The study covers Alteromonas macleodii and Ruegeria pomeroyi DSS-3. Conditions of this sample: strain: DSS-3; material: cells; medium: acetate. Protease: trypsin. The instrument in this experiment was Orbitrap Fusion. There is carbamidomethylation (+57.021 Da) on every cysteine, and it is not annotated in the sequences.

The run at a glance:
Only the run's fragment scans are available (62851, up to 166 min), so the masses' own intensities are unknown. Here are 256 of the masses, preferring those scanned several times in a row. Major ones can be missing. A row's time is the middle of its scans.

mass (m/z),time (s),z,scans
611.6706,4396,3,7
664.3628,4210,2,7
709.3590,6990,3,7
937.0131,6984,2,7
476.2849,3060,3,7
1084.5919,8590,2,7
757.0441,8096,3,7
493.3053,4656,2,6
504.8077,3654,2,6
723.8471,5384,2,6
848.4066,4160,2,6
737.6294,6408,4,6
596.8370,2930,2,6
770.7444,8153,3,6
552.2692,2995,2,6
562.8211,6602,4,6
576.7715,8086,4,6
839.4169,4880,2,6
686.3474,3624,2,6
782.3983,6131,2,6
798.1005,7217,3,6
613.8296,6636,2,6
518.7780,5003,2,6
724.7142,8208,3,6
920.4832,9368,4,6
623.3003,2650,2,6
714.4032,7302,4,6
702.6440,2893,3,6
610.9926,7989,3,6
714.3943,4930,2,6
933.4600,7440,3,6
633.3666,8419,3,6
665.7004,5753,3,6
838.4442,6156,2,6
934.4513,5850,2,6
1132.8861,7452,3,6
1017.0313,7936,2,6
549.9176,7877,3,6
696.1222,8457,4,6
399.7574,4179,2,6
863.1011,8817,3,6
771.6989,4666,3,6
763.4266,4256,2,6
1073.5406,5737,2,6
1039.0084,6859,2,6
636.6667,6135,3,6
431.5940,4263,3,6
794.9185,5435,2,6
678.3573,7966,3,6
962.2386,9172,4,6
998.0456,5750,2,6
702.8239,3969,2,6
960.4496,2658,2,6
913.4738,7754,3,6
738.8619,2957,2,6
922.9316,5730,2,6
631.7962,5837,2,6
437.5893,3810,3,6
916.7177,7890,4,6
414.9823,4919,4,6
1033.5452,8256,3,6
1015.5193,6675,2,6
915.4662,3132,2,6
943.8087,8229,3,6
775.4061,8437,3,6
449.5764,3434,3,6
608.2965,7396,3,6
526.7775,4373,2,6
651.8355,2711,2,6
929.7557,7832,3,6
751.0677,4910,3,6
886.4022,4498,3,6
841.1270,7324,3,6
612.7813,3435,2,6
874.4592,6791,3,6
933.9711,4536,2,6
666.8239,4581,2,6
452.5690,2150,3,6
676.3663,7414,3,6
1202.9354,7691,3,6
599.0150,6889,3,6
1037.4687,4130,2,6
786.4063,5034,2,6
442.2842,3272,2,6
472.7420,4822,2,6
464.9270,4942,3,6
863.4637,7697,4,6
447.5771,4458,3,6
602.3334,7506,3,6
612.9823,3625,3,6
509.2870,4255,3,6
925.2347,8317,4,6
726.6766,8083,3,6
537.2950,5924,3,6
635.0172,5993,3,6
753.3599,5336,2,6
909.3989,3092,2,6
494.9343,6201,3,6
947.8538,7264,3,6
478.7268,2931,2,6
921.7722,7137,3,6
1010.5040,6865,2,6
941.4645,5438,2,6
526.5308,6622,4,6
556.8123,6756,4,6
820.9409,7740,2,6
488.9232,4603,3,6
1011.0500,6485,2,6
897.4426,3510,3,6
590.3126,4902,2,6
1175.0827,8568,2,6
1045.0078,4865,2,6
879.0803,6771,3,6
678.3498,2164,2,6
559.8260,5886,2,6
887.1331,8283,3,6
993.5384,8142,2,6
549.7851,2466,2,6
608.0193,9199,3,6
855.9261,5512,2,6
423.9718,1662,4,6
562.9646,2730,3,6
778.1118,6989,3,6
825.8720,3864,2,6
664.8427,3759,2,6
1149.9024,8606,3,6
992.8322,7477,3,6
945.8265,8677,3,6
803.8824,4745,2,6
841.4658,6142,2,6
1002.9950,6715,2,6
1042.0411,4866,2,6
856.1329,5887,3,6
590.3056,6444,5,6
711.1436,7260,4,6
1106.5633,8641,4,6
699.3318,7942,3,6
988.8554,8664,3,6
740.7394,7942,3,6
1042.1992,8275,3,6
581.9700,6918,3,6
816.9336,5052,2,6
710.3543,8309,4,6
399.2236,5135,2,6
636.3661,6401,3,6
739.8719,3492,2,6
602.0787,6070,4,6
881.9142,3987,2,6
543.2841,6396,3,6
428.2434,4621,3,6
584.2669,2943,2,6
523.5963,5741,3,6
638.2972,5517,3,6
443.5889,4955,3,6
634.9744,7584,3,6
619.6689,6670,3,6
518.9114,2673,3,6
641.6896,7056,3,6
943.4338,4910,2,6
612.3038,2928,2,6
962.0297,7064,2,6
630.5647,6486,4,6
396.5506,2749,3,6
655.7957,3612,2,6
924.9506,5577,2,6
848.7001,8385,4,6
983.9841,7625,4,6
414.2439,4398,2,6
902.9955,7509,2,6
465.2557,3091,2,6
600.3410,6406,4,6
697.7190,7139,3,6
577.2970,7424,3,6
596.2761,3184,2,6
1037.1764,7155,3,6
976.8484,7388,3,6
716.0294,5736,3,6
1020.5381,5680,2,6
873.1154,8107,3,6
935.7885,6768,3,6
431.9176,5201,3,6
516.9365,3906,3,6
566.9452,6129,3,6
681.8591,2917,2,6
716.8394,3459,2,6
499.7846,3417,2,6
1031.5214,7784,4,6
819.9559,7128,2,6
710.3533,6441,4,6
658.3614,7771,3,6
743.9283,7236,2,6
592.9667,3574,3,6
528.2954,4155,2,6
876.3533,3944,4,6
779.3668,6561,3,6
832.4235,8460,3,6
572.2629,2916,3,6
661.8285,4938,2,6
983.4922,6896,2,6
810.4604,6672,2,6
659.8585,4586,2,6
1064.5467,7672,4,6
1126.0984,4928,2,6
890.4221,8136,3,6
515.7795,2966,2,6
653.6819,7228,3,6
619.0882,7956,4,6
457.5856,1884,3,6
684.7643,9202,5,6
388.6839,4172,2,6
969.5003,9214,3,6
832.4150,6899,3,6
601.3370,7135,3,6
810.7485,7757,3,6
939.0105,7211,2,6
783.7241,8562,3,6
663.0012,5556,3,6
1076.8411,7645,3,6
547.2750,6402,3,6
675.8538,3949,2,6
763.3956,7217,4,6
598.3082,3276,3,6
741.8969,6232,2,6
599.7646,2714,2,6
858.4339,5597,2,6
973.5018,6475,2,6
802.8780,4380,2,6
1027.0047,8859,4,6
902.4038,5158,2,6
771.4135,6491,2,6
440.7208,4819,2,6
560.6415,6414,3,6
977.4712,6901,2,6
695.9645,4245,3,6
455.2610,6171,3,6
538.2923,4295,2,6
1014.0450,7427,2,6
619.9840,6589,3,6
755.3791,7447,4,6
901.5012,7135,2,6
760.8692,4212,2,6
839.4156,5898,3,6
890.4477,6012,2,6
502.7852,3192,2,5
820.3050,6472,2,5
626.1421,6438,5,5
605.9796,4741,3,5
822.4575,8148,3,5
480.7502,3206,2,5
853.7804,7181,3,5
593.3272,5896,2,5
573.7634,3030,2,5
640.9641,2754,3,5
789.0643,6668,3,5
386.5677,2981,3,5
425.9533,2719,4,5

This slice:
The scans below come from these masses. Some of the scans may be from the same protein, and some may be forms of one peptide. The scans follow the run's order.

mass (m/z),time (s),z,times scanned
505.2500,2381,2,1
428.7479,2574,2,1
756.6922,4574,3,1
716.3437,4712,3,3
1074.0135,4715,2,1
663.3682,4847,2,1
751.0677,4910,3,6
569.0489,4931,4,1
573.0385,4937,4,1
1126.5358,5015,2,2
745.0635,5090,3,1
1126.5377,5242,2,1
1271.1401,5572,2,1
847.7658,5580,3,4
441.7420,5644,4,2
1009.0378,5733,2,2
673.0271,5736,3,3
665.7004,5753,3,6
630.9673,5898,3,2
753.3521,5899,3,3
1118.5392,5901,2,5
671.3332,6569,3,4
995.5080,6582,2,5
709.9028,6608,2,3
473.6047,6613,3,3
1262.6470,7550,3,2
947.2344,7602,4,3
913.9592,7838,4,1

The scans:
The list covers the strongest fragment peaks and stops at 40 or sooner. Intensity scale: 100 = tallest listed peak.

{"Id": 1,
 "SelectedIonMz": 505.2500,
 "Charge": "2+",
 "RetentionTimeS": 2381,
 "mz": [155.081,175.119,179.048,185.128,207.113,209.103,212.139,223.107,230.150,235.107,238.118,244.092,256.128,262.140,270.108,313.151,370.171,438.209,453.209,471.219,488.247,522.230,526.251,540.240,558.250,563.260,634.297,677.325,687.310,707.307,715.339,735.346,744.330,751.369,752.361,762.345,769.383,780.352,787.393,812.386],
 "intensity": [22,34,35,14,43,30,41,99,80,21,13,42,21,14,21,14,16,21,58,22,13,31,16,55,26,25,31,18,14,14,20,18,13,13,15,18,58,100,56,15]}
Marked peaks: 212.14 b2-H2O; 223.11 y2; 230.15 b2; 238.12 internal PGT-H2O; 256.13 internal PGT; 313.15 internal PGTG; 370.17 internal PGTGG; 471.22 internal PGTGGT; 762.35 y9-H2O; 769.38 b9-H2O; 780.35 y9; 787.39 b9
Potential peptides:
- TKPGTGGTSFG (confidence 60%)
- something else (confidence 40%)
Probably mixed in: AHGATPGDATAEQMR/3 at m/z 504.90, with 175.12 y1; 209.10 b2; 438.21 b5; 563.26 y4; 634.30 y5; 707.31 b8; 735.35 y6

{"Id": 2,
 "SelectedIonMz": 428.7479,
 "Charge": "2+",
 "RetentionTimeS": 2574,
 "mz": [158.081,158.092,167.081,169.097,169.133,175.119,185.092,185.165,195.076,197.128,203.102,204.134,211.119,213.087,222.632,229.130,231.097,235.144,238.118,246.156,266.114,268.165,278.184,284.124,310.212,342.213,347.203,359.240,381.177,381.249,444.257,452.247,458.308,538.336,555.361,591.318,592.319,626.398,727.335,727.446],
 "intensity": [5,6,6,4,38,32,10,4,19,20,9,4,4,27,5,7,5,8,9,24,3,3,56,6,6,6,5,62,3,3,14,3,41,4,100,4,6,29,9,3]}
Marked peaks: 158.09 y1-NH3; 169.10 internal AP; 169.13 internal PV-CO; 175.12 y1; 197.13 internal PV; 203.10 a2; 213.09 b2-H2O; 229.13 y2-NH3; 231.10 b2; 246.16 y2; 268.17 internal APV; 278.18 y5++; 284.12 b3-H2O; 310.21 internal PVI; 342.21 y3-NH3; 359.24 y3; 381.18 b4-H2O; 381.25 internal APVI; 458.31 y4; 538.34 y5-NH3; 555.36 y5; 626.40 y6; 727.45 y7
Potential peptides:
- ETAPVIAR (confidence 99%)

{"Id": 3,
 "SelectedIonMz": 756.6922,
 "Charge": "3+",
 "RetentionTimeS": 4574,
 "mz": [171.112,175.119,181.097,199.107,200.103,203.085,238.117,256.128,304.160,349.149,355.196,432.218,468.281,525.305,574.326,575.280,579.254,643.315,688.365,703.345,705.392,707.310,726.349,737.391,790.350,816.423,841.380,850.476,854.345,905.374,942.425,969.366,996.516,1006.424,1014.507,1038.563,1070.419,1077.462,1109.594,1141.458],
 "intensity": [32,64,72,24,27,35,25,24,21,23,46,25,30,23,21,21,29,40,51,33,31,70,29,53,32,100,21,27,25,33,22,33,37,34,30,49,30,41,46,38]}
Marked peaks: 171.11 internal AV; 175.12 y1; 181.10 internal PT-H2O; 199.11 internal PT; 238.12 internal PSA-H2O; 256.13 internal PSA; 304.16 y2; 349.15 internal GYQ; 355.20 internal PSAV; 432.22 y3; 468.28 b5; 525.31 b6; 575.28 internal PSAVGY; 579.25 y4; 643.32 y6-CH4SO; 688.37 b7; 707.31 y6; 790.35 y7-CH4SO; 816.42 b8; 854.35 y7; 905.37 y8-CH4SO; 969.37 y8; 996.52 b10-H2O; 1006.42 y9-CH4SO; 1070.42 y9; 1077.46 y10-CH4SO; 1109.59 b11-H2O; 1141.46 y10
Potential peptides:
- IPSAVGYQPTLATDM[Oxidation]GAM[Oxidation]QER (confidence 98%)

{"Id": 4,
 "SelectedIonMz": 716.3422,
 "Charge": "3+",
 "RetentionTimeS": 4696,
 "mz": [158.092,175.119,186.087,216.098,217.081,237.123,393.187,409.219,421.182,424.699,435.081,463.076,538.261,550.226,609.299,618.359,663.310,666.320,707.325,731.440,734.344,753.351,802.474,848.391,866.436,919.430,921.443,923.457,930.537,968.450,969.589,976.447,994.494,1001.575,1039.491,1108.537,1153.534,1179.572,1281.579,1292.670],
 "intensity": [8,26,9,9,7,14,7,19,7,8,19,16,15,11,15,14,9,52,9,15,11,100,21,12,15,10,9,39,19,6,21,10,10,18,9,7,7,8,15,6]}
Marked peaks: 158.09 y1-NH3; 175.12 y1; 186.09 internal AN; 216.10 internal SGA; 409.22 y3; 421.18 internal PEGH; 538.26 y4; 550.23 internal PEGHE; 609.30 y5; 663.31 internal PEGHEL; 666.32 y6; 753.35 y7; 866.44 y8; 921.44 y18++; 923.46 y9; 968.45 b9; 994.49 y10; 1039.49 b10; 1108.54 y11; 1153.53 b11; 1179.57 y12; 1281.58 b13
Potential peptides:
- AAYPEGHELANAGLSGAEAYR (confidence 99%)
Probably mixed in: TDSQAQALSALTAR/2 at m/z 716.87, with 217.08 b2; 618.36 y6; 731.44 y7; 802.47 y8; 930.54 y9; 1001.58 y10

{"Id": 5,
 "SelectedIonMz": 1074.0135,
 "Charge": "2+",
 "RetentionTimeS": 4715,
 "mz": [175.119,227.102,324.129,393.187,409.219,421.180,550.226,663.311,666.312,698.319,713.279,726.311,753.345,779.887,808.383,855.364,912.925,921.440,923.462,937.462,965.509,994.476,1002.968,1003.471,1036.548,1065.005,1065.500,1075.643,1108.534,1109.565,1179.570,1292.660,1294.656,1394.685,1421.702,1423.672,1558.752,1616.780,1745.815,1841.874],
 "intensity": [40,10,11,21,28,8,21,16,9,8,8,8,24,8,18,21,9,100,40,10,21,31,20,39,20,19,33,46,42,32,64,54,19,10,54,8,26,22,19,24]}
The same neutral mass as scan 4, at another charge and at about the same time. Recurring here: that scan's y3, y6, y7, y9, y10, y11, y12 and y18++.
Marked peaks: 175.12 y1; 227.10 internal PE; 324.13 internal EGH; 409.22 y3; 421.18 internal PEGH; 550.23 internal PEGHE; 663.31 internal PEGHEL; 666.31 y6; 698.32 a7; 726.31 b7; 753.35 y7; 779.89 y15++; 808.38 y16++; 855.36 b8; 912.93 y18-NH3++; 921.44 y18++; 923.46 y9; 994.48 y10; 1002.97 y19++; 1003.47 y19++ 13C; 1065.01 parent-H2O++; 1065.50 parent-NH3++; 1108.53 y11; 1179.57 y12; 1292.66 y13; 1394.69 b14; 1421.70 y14; 1558.75 y15; 1841.87 y18
Potential peptides:
- AAYPEGHELANAGLSGAEAYR (confidence 99%)

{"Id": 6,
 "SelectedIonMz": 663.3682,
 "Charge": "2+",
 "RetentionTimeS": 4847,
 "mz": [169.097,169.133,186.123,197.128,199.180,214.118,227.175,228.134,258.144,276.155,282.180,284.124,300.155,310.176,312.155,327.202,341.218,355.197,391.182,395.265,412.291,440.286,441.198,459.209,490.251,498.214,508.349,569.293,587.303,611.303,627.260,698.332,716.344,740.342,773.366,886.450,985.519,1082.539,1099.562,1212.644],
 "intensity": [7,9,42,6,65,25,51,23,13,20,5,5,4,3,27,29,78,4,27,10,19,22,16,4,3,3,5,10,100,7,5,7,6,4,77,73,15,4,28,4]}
Marked peaks: 169.13 internal PV-CO; 186.12 internal NV-CO; 197.13 internal PV; 199.18 a2; 214.12 internal NV; 227.18 b2; 228.13 internal LN; 258.14 y2-H2O; 276.16 y2; 284.12 internal GEP; 300.16 internal IGE; 312.16 internal PVD; 327.20 internal LNV; 341.22 b3; 391.18 y3; 412.29 a4; 440.29 b4; 441.20 internal EPVD; 490.25 y4; 569.29 y5-H2O; 587.30 y5; 698.33 y6-H2O; 716.34 y6; 773.37 y7; 886.45 y8; 985.52 y9; 1082.54 y10-NH3; 1099.56 y10; 1212.64 y11
Potential peptides:
- ILNVIGEPVDEK (confidence 99%)

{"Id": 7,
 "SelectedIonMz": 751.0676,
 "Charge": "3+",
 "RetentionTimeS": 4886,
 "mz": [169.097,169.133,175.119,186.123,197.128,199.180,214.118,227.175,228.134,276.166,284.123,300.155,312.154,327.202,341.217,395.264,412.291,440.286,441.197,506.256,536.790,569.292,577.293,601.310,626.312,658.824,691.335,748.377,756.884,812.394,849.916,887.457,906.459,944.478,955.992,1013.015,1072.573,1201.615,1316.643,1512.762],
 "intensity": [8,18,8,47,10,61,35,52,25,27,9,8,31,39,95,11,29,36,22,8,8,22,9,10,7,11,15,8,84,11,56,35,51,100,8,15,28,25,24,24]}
Relative to scan 6, the neutral mass is about 925.46 Da heavier. The peaks in common include that scan's b2, b3 and b4. Shifted by that mass: scan 6's y2 to 1201.62 (y11 here), y3 to 1316.64 (y12 here), y5 to 1512.76 (y14 here).
Marked peaks: 169.13 internal PV-CO; 175.12 y1; 186.12 internal KG; 197.13 internal PV; 199.18 a2; 214.12 internal NV; 227.18 b2; 228.13 internal LN; 276.17 y2; 284.12 internal GEP; 300.16 internal IGE; 312.15 internal PVD; 327.20 internal LNV; 341.22 b3; 412.29 a4; 440.29 b4; 441.20 internal EPVD; 506.26 y4; 536.79 y10++; 569.29 internal PVDEK; 577.29 y5; 601.31 y11++; 626.31 internal PVDEKG; 658.82 y12++; 691.34 y6; 748.38 y14-NH3++; 756.88 y14++; 812.39 y15-H2O++; 849.92 y16++; 887.46 y8; 906.46 y17++; 944.48 y9; 955.99 y18++; 1013.02 y19++; 1072.57 y10; 1201.62 y11; 1316.64 y12; 1512.76 y14
Potential peptides:
- ILNVIGEPVDEKGPVNATETR (confidence 99%)

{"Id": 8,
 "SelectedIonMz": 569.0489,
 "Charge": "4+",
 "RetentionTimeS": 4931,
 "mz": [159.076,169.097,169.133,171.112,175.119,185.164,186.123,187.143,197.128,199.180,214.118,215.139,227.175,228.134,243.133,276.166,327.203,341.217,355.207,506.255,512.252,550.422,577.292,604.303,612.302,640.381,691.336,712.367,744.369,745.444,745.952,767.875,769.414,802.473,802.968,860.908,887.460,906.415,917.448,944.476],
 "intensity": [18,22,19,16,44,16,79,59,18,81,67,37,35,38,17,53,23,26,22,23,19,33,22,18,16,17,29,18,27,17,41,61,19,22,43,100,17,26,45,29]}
Relative to scan 7, the neutral mass is about 21.99 Da heavier. Recurring here: that scan's b3, y1, y2, y4, y5, y6, y8 and y9. Moved by the same mass, divided by the ion's charge: that scan's y14++ to 767.88, y16++ to 860.91, y17++ to 917.45.
Marked peaks: 169.13 internal PV-CO; 171.11 internal IG; 175.12 y1; 186.12 internal KG; 197.13 internal PV; 199.18 a2; 214.12 internal NV; 227.18 b2; 228.13 internal LN; 276.17 y2; 327.20 internal LNV; 341.22 b3; 506.26 y4; 512.25 y14+++; 577.29 y5; 612.30 internal PVNATE; 691.34 y6; 767.88 y14++; 860.91 y16++; 887.46 y8; 917.45 y17++; 944.48 y9
Potential peptides:
- ILNVIGEPVDEKGPVNATETR with a sodium ion in place of a proton (+21.982 Da); the site is not settled (confidence 90%)

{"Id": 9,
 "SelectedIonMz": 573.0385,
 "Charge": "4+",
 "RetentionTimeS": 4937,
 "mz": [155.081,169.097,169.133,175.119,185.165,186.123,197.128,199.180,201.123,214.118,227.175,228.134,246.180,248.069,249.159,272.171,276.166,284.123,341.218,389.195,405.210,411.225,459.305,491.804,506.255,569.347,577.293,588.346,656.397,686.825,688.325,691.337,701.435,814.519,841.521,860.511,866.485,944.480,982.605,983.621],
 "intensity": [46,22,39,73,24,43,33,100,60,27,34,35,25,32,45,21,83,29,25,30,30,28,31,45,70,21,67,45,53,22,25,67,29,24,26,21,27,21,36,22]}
Marked peaks: 175.12 y1; 199.18 a2; 227.18 b2; 276.17 y2; 341.22 b3; 405.21 y3; 506.26 y4; 577.29 y5; 688.33 y19+++; 691.34 y6; 944.48 y9
Potential peptides:
- ILNVIGEPVDEKGPVNATETR, carrying a calcium ion in place of two protons (+37.947 Da) at an undetermined site (confidence 40%)
- something else (confidence 60%)

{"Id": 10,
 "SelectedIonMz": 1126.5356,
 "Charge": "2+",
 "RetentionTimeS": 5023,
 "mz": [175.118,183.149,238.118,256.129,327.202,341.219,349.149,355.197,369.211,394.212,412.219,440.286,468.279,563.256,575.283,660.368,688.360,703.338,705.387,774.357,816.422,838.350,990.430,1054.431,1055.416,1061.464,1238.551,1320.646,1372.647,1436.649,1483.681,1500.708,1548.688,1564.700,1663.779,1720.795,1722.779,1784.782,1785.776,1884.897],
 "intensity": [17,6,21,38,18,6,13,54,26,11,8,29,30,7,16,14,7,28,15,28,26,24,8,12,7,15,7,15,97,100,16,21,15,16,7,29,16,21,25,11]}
Against scan 3, this peptide measures about 16.00 Da lighter. Recurring here: that scan's b5, b7, b8 and y1. Shifted by that mass: that scan's y4 to 563.26, y7 to 838.35, y9 to 1054.43.
Marked peaks: 175.12 y1; 183.15 a2; 238.12 internal PSA-H2O; 256.13 internal PSA; 341.22 a4; 349.15 internal GYQ; 355.20 internal PSAV; 369.21 b4; 412.22 internal PSAVG; 440.29 a5; 468.28 b5; 563.26 y4; 575.28 internal PSAVGY; 660.37 a7; 688.36 b7; 774.36 y7-CH4SO; 816.42 b8; 838.35 y7; 990.43 y9-CH4SO; 1054.43 y9; 1061.46 y20-NH3++; 1238.55 y11; 1372.65 y13-CH4SO; 1436.65 y13; 1500.71 y14-CH4SO; 1564.70 y14; 1720.80 y16-CH4SO; 1784.78 y16; 1785.78 y16 13C; 1884.90 b19-CH4SO
Potential peptides:
- IPSAVGYQPTLATDM[Oxidation]GAMQER (confidence 85%)
- something else (confidence 15%)

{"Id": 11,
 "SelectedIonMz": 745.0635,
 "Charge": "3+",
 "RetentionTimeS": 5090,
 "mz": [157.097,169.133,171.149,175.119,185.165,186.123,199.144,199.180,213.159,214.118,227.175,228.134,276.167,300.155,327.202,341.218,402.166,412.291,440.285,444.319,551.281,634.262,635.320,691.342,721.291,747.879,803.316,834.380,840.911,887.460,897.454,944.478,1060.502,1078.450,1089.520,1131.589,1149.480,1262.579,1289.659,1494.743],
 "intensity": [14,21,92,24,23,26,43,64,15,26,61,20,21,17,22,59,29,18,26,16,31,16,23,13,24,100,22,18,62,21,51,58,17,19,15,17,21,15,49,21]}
Against scan 7, this peptide measures about 18.01 Da lighter. Recurring here: that scan's b2, b3, b4, y1, y2, y6, y8 and y9. Moved by the same mass, divided by the ion's charge: that scan's y14 to 1494.74, y14++ to 747.88, y16++ to 840.91, y17++ to 897.45.
Marked peaks: 175.12 y1; 185.17 internal VI-CO; 186.12 internal KG; 199.18 a2; 213.16 internal VI; 214.12 internal NV; 227.18 b2; 228.13 internal LN; 276.17 y2; 300.16 internal IGE; 327.20 internal LNV; 341.22 b3; 412.29 a4; 440.29 b4; 551.28 internal PVD[Dehydrated]EK; 691.34 y6; 747.88 y14++; 840.91 y16++; 887.46 y8; 897.45 y17++; 944.48 y9; 1494.74 y14
Potential peptides:
- ILNVIGEPVD[Dehydrated]EKGPVNATETR (confidence 80%)
- ILNVIGEPVDE[Dehydrated]KGPVNATETR (confidence 5%)
- something else (confidence 15%)

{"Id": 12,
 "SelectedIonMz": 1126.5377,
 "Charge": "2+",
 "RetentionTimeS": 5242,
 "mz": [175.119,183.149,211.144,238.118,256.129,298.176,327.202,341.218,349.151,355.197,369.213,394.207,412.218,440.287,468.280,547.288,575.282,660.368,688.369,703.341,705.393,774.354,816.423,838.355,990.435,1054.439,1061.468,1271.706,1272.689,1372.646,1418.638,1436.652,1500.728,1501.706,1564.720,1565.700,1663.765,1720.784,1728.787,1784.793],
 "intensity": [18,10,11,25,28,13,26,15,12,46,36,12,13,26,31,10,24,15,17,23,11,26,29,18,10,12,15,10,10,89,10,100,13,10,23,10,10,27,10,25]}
Marked peaks: 175.12 y1; 183.15 a2; 211.14 b2; 238.12 internal PSA-H2O; 256.13 internal PSA; 298.18 b3; 341.22 a4; 349.15 internal GYQ; 355.20 internal PSAV; 369.21 b4; 412.22 internal PSAVG; 440.29 a5; 468.28 b5; 575.28 internal PSAVGY; 660.37 a7; 688.37 b7; 774.35 y14-NH3++; 816.42 b8; 838.36 y7; 990.44 y9-CH4SO; 1054.44 y9; 1061.47 y10-CH4SO; 1372.65 y13-CH4SO; 1418.64 y13-H2O; 1436.65 y13; 1564.72 y14; 1663.77 y15-CH4SO; 1784.79 y16
Potential peptides:
- IPSAVGYQPTLATDMGAM[Oxidation]QER (confidence 45%)
- IPSAVGYQPTLATDM[Oxidation]GAMQER (confidence 40%)

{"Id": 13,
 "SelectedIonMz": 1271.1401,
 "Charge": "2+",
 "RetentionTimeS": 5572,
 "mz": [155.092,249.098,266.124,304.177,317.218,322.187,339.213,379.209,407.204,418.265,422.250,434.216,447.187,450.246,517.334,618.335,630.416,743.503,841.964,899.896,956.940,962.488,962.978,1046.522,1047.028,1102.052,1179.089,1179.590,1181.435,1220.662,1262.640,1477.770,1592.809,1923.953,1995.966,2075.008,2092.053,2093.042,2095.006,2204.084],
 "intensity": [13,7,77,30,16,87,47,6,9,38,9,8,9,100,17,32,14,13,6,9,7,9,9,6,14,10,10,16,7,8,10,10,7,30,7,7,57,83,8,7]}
Marked peaks: 266.12 internal HQ; 304.18 b3-H2O; 317.22 y3; 322.19 b3; 379.21 internal IHQ; 418.27 y4; 422.25 a4; 434.22 internal HQPA; 447.19 internal PSFD; 450.25 b4; 517.33 y5; 618.34 b6; 630.42 y6; 743.50 y7; 899.90 b17++; 962.49 y18++; 1046.52 y20++; 1047.03 y20++ 13C; 1102.05 y21-NH3++; 1179.09 y22++; 1179.59 y22++ 13C; 1220.66 y12; 1262.64 parent-NH3++; 1477.77 y14; 1592.81 y15; 1923.95 y18; 2075.01 y20-NH3; 2092.05 y20; 2093.04 y20 13C
Potential peptides:
- AIHQPAPSFDEQSTSSDILVTGIK (confidence 99%)

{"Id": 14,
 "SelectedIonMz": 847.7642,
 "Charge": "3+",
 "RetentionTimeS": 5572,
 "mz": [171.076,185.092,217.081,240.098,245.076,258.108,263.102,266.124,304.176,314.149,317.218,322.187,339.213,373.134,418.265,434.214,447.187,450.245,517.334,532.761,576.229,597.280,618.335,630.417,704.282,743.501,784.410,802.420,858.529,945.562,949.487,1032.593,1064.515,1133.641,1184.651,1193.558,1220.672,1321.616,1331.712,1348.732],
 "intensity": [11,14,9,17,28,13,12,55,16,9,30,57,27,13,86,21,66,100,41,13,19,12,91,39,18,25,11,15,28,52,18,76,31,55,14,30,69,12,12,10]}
The same neutral mass as scan 13, at another charge and at about the same time. Recurring here: that scan's b4, b6, y3, y4, y5, y6, y7 and y12.
Marked peaks: 185.09 internal PS; 217.08 internal DE-CO; 240.10 internal EQ-H2O; 245.08 internal DE; 258.11 internal EQ; 263.10 internal FD; 266.12 internal HQ; 304.18 b3-H2O; 317.22 y3; 322.19 b3; 373.13 internal DEQ; 418.27 y4; 434.21 internal HQPA; 447.19 internal PSFD; 450.25 b4; 517.33 y5; 532.76 b10++; 576.23 internal PSFDE; 597.28 b11++; 618.34 b6; 630.42 y6; 743.50 y7; 784.41 b8-H2O; 802.42 b8; 858.53 y8; 945.56 y9; 949.49 b9; 1032.59 y10; 1064.52 b10; 1133.64 y11; 1193.56 b11; 1220.67 y12; 1321.62 b12; 1331.71 y13-NH3; 1348.73 y13
Potential peptides:
- AIHQPAPSFDEQSTSSDILVTGIK (confidence 99%)

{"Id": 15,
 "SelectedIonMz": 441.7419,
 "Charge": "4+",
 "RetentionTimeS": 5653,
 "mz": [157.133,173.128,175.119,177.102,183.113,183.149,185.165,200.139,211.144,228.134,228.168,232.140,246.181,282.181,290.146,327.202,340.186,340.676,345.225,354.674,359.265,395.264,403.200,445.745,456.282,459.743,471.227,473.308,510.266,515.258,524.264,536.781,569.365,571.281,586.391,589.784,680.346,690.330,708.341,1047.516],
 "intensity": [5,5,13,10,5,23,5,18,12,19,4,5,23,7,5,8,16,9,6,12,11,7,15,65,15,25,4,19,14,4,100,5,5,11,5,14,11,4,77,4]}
Marked peaks: 157.13 a2; 183.15 internal PI-CO; 200.14 internal LN-CO; 211.14 internal PI; 228.13 internal LN; 228.17 y2-H2O; 246.18 y2; 327.20 internal NLV; 340.19 internal PIE; 354.67 b6++; 359.27 y3; 403.20 b7++; 456.28 y4-NH3; 459.74 b8++; 471.23 internal PIEM; 473.31 y4; 515.26 b9-H2O++; 524.26 b9++; 569.37 y5-NH3; 571.28 b5; 586.39 y5; 589.78 b10++; 680.35 a6; 690.33 b6-H2O; 708.34 b6; 1047.52 b9
Potential peptides:
- ALDRDHPIEMLNLVK (confidence 99%)

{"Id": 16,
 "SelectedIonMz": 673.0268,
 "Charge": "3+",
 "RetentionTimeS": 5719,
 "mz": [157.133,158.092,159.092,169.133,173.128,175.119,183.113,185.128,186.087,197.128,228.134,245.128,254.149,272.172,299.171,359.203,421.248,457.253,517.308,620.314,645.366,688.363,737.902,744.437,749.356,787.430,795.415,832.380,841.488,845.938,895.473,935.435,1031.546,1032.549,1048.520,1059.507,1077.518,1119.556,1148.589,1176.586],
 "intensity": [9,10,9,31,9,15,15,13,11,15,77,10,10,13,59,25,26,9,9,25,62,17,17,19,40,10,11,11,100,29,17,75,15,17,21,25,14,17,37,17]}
Marked peaks: 158.09 y1-NH3; 169.13 internal VP-CO; 175.12 y1; 197.13 internal VP; 228.13 b3; 254.15 internal PVG; 299.17 internal VGAA; 421.25 y9++; 517.31 y5; 645.37 y7; 744.44 y8; 795.42 y17++; 841.49 y9; 845.94 y18++; 895.47 y19++; 1059.51 b12-H2O; 1077.52 b12; 1148.59 a13; 1176.59 b13
Potential peptides:
- GAVVTDTGGPISVPVGAATLGR + a sodium ion in place of a proton (+21.982 Da) (site open) (confidence 40%)
- something else (confidence 60%)

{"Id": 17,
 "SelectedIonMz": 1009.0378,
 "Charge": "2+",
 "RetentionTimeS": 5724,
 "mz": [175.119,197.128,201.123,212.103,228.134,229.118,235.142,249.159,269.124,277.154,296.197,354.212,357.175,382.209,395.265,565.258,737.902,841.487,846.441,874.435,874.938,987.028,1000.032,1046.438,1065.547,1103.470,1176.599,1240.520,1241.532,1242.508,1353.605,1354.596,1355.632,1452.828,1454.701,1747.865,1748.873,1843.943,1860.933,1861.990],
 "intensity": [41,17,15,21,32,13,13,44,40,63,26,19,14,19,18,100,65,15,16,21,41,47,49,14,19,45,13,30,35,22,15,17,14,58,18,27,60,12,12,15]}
Marked peaks: -
Potential peptides: unassigned

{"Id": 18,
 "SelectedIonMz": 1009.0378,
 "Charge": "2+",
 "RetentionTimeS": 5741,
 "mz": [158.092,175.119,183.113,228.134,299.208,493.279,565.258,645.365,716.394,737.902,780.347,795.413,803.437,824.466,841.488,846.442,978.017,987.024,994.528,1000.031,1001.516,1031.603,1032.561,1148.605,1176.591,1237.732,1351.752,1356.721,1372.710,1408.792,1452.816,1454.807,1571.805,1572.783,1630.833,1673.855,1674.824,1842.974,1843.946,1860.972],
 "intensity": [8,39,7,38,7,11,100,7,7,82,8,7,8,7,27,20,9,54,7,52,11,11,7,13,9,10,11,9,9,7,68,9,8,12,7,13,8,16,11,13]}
Marked peaks: 158.09 y1-NH3; 175.12 y1; 228.13 b3; 565.26 b6; 645.37 y7; 780.35 b9; 795.41 y17++; 824.47 y9-NH3; 841.49 y9; 1000.03 parent-H2O++; 1176.59 b13; 1237.73 y13; 1351.75 y15; 1372.71 b15; 1452.82 y16; 1571.81 b18; 1572.78 y17-NH3; 1673.86 y18-NH3; 1842.97 b21
Potential peptides:
- GAVVTDTGGPISVPVGAATLGR with a sodium ion in place of a proton (+21.982 Da); the site is not settled (confidence 40%)
- something else (confidence 60%)

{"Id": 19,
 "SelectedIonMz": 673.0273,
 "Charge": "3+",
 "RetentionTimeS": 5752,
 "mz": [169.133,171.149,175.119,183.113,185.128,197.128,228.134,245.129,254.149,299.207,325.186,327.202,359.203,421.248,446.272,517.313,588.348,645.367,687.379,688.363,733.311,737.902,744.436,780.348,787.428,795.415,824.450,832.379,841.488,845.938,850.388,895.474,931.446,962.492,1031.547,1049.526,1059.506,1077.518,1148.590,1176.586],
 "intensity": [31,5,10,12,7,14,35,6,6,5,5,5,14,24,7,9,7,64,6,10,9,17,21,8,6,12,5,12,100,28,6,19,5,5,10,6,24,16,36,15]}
Marked peaks: -
Potential peptides: none found

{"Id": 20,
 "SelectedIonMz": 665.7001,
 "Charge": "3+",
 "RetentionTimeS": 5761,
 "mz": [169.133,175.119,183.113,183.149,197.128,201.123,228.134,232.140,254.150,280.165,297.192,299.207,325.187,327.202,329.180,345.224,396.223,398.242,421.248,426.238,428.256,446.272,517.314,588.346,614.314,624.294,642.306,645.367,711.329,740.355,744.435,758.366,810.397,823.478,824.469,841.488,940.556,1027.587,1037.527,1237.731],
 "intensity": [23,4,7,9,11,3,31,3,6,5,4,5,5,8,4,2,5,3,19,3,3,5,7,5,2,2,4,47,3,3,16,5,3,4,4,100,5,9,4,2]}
Marked peaks: 169.13 internal VP-CO; 175.12 y1; 183.11 internal VT-H2O; 197.13 internal VP; 201.12 internal VT; 228.13 b3; 232.14 y2; 254.15 internal PVG; 299.21 a4; 325.19 internal GGPI; 327.20 b4; 345.22 y3; 396.22 internal PVGAA; 421.25 y9++; 446.27 y4; 588.35 y6; 645.37 y7; 740.36 b9-H2O; 744.44 y8; 758.37 b9; 823.48 y9-H2O; 824.47 y9-NH3; 841.49 y9; 940.56 y10; 1027.59 y11; 1037.53 b12-H2O; 1237.73 y13
Potential peptides:
- GAVVTDTGGPISVPVGAATLGR (confidence 99%)

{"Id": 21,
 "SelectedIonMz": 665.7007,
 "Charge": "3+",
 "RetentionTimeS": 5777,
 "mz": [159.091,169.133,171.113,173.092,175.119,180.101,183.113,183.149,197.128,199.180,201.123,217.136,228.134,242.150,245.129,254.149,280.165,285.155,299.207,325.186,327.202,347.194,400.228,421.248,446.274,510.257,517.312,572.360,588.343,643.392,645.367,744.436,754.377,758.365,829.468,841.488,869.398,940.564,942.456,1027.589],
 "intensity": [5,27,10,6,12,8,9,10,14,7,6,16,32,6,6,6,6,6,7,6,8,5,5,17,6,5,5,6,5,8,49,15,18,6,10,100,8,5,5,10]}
The same precursor as scan 20 and at about the same time. Shared peaks include scan 20's y4, y6, y7, y8, y9, y9++, y10 and y11.
Marked peaks: 169.13 internal VP-CO; 171.11 internal AV; 173.09 internal AT; 175.12 y1; 183.11 internal VT-H2O; 197.13 internal VP; 201.12 internal VT; 228.13 b3; 254.15 internal PVG; 299.21 a4; 325.19 internal GGPI; 327.20 b4; 421.25 y9++; 446.27 y4; 517.31 y5; 588.34 y6; 645.37 y7; 744.44 y8; 758.37 b9; 841.49 y9; 940.56 y10; 1027.59 y11
Potential peptides:
- GAVVTDTGGPISVPVGAATLGR (confidence 99%)
Probably mixed in: LM[Oxidation]PDTESAYVDPFYAEK/3 at m/z 664.63, with 347.19 y3; 510.26 y4; 754.38 y6; 869.40 y7

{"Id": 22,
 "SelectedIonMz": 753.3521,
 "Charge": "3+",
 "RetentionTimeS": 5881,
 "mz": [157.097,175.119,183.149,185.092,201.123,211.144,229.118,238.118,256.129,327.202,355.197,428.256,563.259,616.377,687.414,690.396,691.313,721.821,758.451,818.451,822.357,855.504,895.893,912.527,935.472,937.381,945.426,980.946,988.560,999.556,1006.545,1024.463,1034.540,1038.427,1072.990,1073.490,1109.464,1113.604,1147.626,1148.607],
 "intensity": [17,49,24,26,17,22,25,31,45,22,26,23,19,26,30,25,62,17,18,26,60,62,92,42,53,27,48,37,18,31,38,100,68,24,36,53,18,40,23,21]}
Marked peaks: -
Potential peptides: unknown

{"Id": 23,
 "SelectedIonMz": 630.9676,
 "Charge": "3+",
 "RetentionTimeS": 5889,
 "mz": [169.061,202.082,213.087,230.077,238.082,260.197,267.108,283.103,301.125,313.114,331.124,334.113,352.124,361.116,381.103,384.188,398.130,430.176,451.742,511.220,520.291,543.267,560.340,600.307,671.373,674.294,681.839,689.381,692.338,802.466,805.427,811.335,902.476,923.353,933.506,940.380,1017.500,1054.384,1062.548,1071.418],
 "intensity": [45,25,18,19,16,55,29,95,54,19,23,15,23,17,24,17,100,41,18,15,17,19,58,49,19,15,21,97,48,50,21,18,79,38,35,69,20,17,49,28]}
Marked peaks: 169.06 b2-H2O; 202.08 internal SN; 230.08 internal ND; 260.20 y2; 267.11 internal HE; 283.10 b3-H2O; 313.11 internal ESN-H2O; 331.12 internal ESN; 398.13 b4-H2O; 560.34 y5; 600.31 y10++; 671.37 y6-H2O; 681.84 y11++; 689.38 y6; 802.47 y7; 811.34 b7-H2O; 933.51 y8; 940.38 b8-H2O; 1062.55 y9; 1071.42 b9-H2O
Potential peptides:
- EGNDLYHEMIESNVIK (confidence 99%)
Probably mixed in: MNDPIGDMLTR/2 at m/z 631.80, with 361.12 b3; 520.29 y4; 692.34 y6; 805.43 y7; 902.48 y8; 1017.50 y9

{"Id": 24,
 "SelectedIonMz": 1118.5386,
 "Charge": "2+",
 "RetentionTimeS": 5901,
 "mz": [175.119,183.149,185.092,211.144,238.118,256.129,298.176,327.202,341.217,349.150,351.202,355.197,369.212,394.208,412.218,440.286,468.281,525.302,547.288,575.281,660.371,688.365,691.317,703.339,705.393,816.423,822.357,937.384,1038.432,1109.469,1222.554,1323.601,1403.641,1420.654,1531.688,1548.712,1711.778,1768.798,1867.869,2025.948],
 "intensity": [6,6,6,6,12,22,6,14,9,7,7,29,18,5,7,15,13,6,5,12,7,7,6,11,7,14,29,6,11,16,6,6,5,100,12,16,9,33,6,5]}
Compared with scan 10, this peptide measures about 15.99 Da lighter. Recurring here: that scan's b4, b5, b7, b8 and y1. Shifted by that mass: scan 10's y7 to 822.36, y9 to 1038.43, y11 to 1222.55, y13 to 1420.65, y14 to 1548.71.
Marked peaks: 175.12 y1; 183.15 a2; 185.09 internal PS; 211.14 b2; 238.12 internal PSA-H2O; 256.13 internal PSA; 298.18 b3; 341.22 a4; 349.15 internal GYQ; 351.20 b4-H2O; 355.20 internal PSAV; 369.21 b4; 412.22 internal PSAVG; 440.29 a5; 468.28 b5; 525.30 b6; 575.28 internal PSAVGY; 660.37 a7; 688.37 b7; 691.32 y6; 816.42 b8; 822.36 y7; 937.38 y8; 1038.43 y9; 1109.47 y10; 1222.55 y11; 1323.60 y12; 1420.65 y13; 1531.69 y14-NH3; 1548.71 y14; 1711.78 y15; 1768.80 y16; 1867.87 y17; 2025.95 y19
Potential peptides:
- IPSAVGYQPTLATDMGAMQER (confidence 99%)

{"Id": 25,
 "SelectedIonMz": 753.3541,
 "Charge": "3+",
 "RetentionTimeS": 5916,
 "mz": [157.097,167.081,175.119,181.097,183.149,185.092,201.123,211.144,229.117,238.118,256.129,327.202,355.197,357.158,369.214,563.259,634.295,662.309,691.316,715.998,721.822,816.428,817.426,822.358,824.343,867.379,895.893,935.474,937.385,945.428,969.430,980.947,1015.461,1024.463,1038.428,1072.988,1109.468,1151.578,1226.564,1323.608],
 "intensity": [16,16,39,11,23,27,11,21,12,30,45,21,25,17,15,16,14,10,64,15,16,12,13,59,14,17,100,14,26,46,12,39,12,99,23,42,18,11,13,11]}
Marked peaks: -
Potential peptides: no reliable match

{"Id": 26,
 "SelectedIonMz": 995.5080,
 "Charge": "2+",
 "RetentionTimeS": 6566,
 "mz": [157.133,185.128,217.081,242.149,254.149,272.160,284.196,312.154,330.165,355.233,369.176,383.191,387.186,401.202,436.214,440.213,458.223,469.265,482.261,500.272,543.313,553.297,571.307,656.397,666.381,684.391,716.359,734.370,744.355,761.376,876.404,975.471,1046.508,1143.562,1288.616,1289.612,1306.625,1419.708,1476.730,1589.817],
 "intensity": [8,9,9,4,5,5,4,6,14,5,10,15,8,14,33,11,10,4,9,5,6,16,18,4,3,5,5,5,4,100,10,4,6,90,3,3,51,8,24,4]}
Marked peaks: 157.13 a2; 185.13 b2; 217.08 internal SE; 254.15 b3-H2O; 272.16 b3; 284.20 internal LGI; 312.15 internal VDP; 330.17 internal ISE; 383.19 b4-H2O; 387.19 internal SELG; 401.20 b4; 436.21 y4; 543.31 a6; 553.30 b6-H2O; 571.31 b6; 656.40 a7; 666.38 b7-H2O; 684.39 b7; 744.36 y7-NH3; 761.38 y7; 876.40 y8; 975.47 y9; 1046.51 y10; 1143.56 y11; 1288.62 y12-H2O; 1289.61 y12-H2O 13C; 1306.63 y12; 1419.71 y13; 1476.73 y14; 1589.82 y15
Potential peptides:
- AISELGIYPAVDPLDSSSR (confidence 99%)

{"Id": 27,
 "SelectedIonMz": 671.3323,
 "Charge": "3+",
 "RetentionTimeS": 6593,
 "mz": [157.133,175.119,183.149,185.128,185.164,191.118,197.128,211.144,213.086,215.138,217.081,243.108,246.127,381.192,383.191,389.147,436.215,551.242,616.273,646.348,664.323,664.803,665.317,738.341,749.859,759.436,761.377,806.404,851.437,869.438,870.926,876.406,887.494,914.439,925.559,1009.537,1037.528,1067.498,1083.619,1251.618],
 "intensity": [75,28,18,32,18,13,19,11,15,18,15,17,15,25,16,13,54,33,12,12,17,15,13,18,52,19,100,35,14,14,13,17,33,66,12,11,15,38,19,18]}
Marked peaks: -
Potential peptides: unassigned

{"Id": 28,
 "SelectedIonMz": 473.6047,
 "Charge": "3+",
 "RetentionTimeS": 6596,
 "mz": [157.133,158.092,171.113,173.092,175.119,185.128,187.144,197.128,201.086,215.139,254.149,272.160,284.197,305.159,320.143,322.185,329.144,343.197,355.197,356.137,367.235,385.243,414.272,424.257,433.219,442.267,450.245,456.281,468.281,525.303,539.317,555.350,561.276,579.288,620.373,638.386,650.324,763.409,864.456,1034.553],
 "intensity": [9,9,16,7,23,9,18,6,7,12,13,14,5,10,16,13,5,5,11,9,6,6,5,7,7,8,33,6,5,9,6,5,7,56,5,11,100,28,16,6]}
Marked peaks: 157.13 internal AL-CO; 158.09 y1-NH3; 171.11 b2; 173.09 internal AE-CO; 175.12 y1; 185.13 internal AL; 187.14 internal LT-CO; 197.13 internal LT-H2O; 201.09 internal AE; 215.14 internal LT; 254.15 internal LTG-H2O; 272.16 internal LTG; 284.20 b3; 305.16 y2-NH3; 322.19 y2; 329.14 internal AEQ; 343.20 internal ALTG; 367.24 b4-H2O; 385.24 b4; 414.27 a5; 424.26 b5-H2O; 433.22 y3-NH3; 442.27 b5; 450.25 y3; 555.35 b6; 561.28 y4-H2O; 579.29 y4; 638.39 b7-H2O; 650.32 y5; 763.41 y6; 864.46 y7; 1034.55 y9
Potential peptides:
- VALTGLTLAEQFR (confidence 99%)

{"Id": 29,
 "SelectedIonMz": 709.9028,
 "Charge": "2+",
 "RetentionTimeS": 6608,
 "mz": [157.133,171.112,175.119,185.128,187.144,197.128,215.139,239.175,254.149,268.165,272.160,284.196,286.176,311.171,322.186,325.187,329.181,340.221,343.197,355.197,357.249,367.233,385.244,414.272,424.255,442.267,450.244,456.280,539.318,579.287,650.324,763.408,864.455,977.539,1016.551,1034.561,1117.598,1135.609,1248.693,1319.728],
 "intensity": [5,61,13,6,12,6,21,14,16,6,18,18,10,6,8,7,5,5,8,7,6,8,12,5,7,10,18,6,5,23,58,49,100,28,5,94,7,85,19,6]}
Same neutral mass as scan 28, at another charge and at about the same time. Recurring here: scan 28's y1, y2, y3, y4, y5, y6, y7 and y9.
Marked peaks: 157.13 internal AL-CO; 171.11 b2; 175.12 y1; 185.13 internal AL; 187.14 internal LT-CO; 197.13 internal LT-H2O; 215.14 internal LT; 254.15 internal LTG-H2O; 268.17 internal ALT-H2O; 272.16 internal LTG; 284.20 b3; 286.18 internal ALT; 322.19 y2; 343.20 internal ALTG; 357.25 a4; 367.23 b4-H2O; 385.24 b4; 414.27 a5; 424.26 b5-H2O; 442.27 b5; 450.24 y3; 579.29 y4; 650.32 y5; 763.41 y6; 864.46 y7; 977.54 y8; 1016.55 y9-H2O; 1034.56 y9; 1117.60 y10-H2O; 1135.61 y10; 1248.69 y11; 1319.73 y12
Potential peptides:
- VALTGLTLAEQFR (confidence 99%)

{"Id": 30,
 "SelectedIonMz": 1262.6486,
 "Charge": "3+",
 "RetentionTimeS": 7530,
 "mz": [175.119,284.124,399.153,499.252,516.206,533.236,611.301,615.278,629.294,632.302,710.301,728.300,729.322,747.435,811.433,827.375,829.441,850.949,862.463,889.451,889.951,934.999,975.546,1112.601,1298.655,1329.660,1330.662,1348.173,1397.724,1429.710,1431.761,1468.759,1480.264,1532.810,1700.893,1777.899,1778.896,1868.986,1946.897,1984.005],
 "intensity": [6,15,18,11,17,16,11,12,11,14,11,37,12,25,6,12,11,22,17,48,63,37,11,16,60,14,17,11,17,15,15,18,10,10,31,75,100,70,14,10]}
Marked peaks: 175.12 y1; 284.12 internal PAD; 399.15 internal PADD; 499.25 b6-H2O; 747.44 y7; 811.43 b9-H2O; 829.44 b9; 850.95 y16++; 862.46 y8; 935.00 y18++; 975.55 y9; 1112.60 y10; 1298.66 y25++; 1348.17 y26++; 1429.71 y27++; 1431.76 y13; 1532.81 y14; 1700.89 y16; 1868.99 y18; 1984.01 y19
Potential peptides:
- AGSITSIQAVYVPADDLTDPAPATTFAHLDATTVLSR (confidence 90%)

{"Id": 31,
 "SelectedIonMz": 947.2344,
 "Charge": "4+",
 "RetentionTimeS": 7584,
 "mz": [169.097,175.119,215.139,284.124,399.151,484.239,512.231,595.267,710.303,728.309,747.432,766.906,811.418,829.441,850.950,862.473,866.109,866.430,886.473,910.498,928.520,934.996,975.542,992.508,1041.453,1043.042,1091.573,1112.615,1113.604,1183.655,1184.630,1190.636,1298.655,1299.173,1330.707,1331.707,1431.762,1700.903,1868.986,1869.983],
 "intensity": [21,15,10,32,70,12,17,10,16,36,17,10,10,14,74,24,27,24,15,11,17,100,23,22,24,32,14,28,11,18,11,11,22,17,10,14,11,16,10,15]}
The same neutral mass as scan 30, at another charge. The peaks in common include scan 30's y9, y10, y13, y16, y16++, y18, y18++ and y25++.
Marked peaks: 169.10 internal PA; 175.12 y1; 215.14 internal IT; 284.12 internal PAD; 399.15 internal PADD; 747.43 y7; 766.91 y14++; 811.42 b9-H2O; 829.44 b9; 850.95 y16++; 862.47 y8; 866.11 y25+++; 886.47 y17++; 910.50 b10-H2O; 928.52 b10; 935.00 y18++; 975.54 y9; 992.51 y19++; 1043.04 y20++; 1091.57 b11; 1112.62 y10; 1183.66 y11; 1190.64 b12; 1298.66 y25++; 1330.71 y12; 1331.71 y12 13C; 1431.76 y13; 1700.90 y16; 1868.99 y18; 1869.98 y18 13C
Potential peptides:
- AGSITSIQAVYVPADDLTDPAPATTFAHLDATTVLSR (confidence 99%)

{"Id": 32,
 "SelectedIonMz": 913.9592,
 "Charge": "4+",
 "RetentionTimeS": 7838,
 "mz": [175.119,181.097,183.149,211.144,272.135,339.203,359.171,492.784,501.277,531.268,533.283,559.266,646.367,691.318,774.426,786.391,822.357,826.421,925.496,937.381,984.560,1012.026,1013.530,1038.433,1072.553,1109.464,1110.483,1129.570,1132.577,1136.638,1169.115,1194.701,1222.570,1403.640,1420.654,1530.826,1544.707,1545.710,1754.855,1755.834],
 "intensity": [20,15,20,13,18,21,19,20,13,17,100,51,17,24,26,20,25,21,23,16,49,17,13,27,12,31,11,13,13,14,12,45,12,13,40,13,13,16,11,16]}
Against scan 24, the neutral mass is about 1416.75 Da heavier. Shared peaks include that scan's y1, y6, y7, y8, y9, y10 and y13.
Marked peaks: 175.12 y1; 359.17 b3-H2O; 691.32 y6; 822.36 y7; 937.38 y8; 1038.43 y9; 1109.46 y10; 1403.64 y13-NH3; 1420.65 y13; 1530.83 b15
Potential peptides:
- FTQAGSEVSALLGRIPSAVGYQPTLATDMGAMQER (confidence 90%)
Probably mixed in: RDGMVPGIVFGGDNEPLPIQIPFNR/3 at m/z 913.48, with 272.14 b2; 533.28 y4; 559.27 b5; 646.37 y5; 774.43 y6; 826.42 b8; 925.50 b9; 984.56 y8; 1072.55 b10; 1194.70 y10; 1544.71 b15; 1754.86 b17

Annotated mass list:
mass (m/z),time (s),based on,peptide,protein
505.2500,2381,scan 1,TKPGTGGTSFG (uncertain),"DUF1330 domain-containing protein (Q5LPE2), if the peptide is right"
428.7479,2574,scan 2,ETAPVIAR,DUF1330 domain-containing protein (Q5LPE2)
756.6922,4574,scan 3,IPSAVGYQPTLATDM[Oxidation]GAM[Oxidation]QER,atpD
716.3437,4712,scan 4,AAYPEGHELANAGLSGAEAYR,DUF1330 domain-containing protein (Q5LPE2)
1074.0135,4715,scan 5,AAYPEGHELANAGLSGAEAYR,DUF1330 domain-containing protein (Q5LPE2)
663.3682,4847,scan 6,ILNVIGEPVDEK,atpD
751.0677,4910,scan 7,ILNVIGEPVDEKGPVNATETR,atpD
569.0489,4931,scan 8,ILNVIGEPVDEKGPVNATETR with a sodium ion in place of a proton (+21.982 Da); the site is not settled,atpD
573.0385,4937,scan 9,"ILNVIGEPVDEKGPVNATETR plus a calcium ion in place of two protons (+37.947 Da), site not determined (only a guess)","atpD, if the peptide is right"
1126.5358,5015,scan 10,IPSAVGYQPTLATDM[Oxidation]GAMQER,atpD
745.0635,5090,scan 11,ILNVIGEPVD[Dehydrated]EKGPVNATETR (site uncertain),atpD
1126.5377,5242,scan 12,IPSAVGYQPTLATDMGAM[Oxidation]QER (site uncertain),atpD
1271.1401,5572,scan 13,AIHQPAPSFDEQSTSSDILVTGIK,atpD
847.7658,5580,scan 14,AIHQPAPSFDEQSTSSDILVTGIK,atpD
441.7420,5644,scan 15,ALDRDHPIEMLNLVK,DUF1330 domain-containing protein (Q5LPE2)
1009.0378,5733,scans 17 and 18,GAVVTDTGGPISVPVGAATLGR with a sodium ion in place of a proton (+21.982 Da) (unlocalised) (only a guess),"atpD, if the peptide is right"
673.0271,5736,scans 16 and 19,"GAVVTDTGGPISVPVGAATLGR and a sodium ion in place of a proton (+21.982 Da), position not fixed by the fragments (only a guess)","atpD, if the peptide is right"
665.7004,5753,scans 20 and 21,GAVVTDTGGPISVPVGAATLGR,atpD
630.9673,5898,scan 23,EGNDLYHEMIESNVIK,atpD
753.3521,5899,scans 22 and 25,unknown,-
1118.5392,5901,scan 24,IPSAVGYQPTLATDMGAMQER,atpD
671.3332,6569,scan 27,unknown,-
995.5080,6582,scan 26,AISELGIYPAVDPLDSSSR,atpD
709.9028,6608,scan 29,VALTGLTLAEQFR,atpD
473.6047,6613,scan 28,VALTGLTLAEQFR,atpD
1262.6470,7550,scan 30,AGSITSIQAVYVPADDLTDPAPATTFAHLDATTVLSR,atpD
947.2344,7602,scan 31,AGSITSIQAVYVPADDLTDPAPATTFAHLDATTVLSR,atpD
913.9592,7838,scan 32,FTQAGSEVSALLGRIPSAVGYQPTLATDMGAMQER,atpD

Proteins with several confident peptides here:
- Scans 2, 4, 5 and 15: 3 peptides of DUF1330 domain-containing protein (SPO2906, Q5LPE2). These scans cover residues 17-31, 36-56 and 61-68 of its 143 residues. Scan 1 may belong here too.
- Scans 3, 6, 7, 8, 10, 11, 12, 13, 14, 20, 21, 23, 24, 26, 28, 29, 30, 31 and 32: 10 peptides of ATP synthase subunit beta (atpD, Q5LNP1). These scans cover residues 67-133, 187-202, 228-240, 257-291 and 297-352 of its 474 residues. Scans 9, 16 and 18 may belong here too.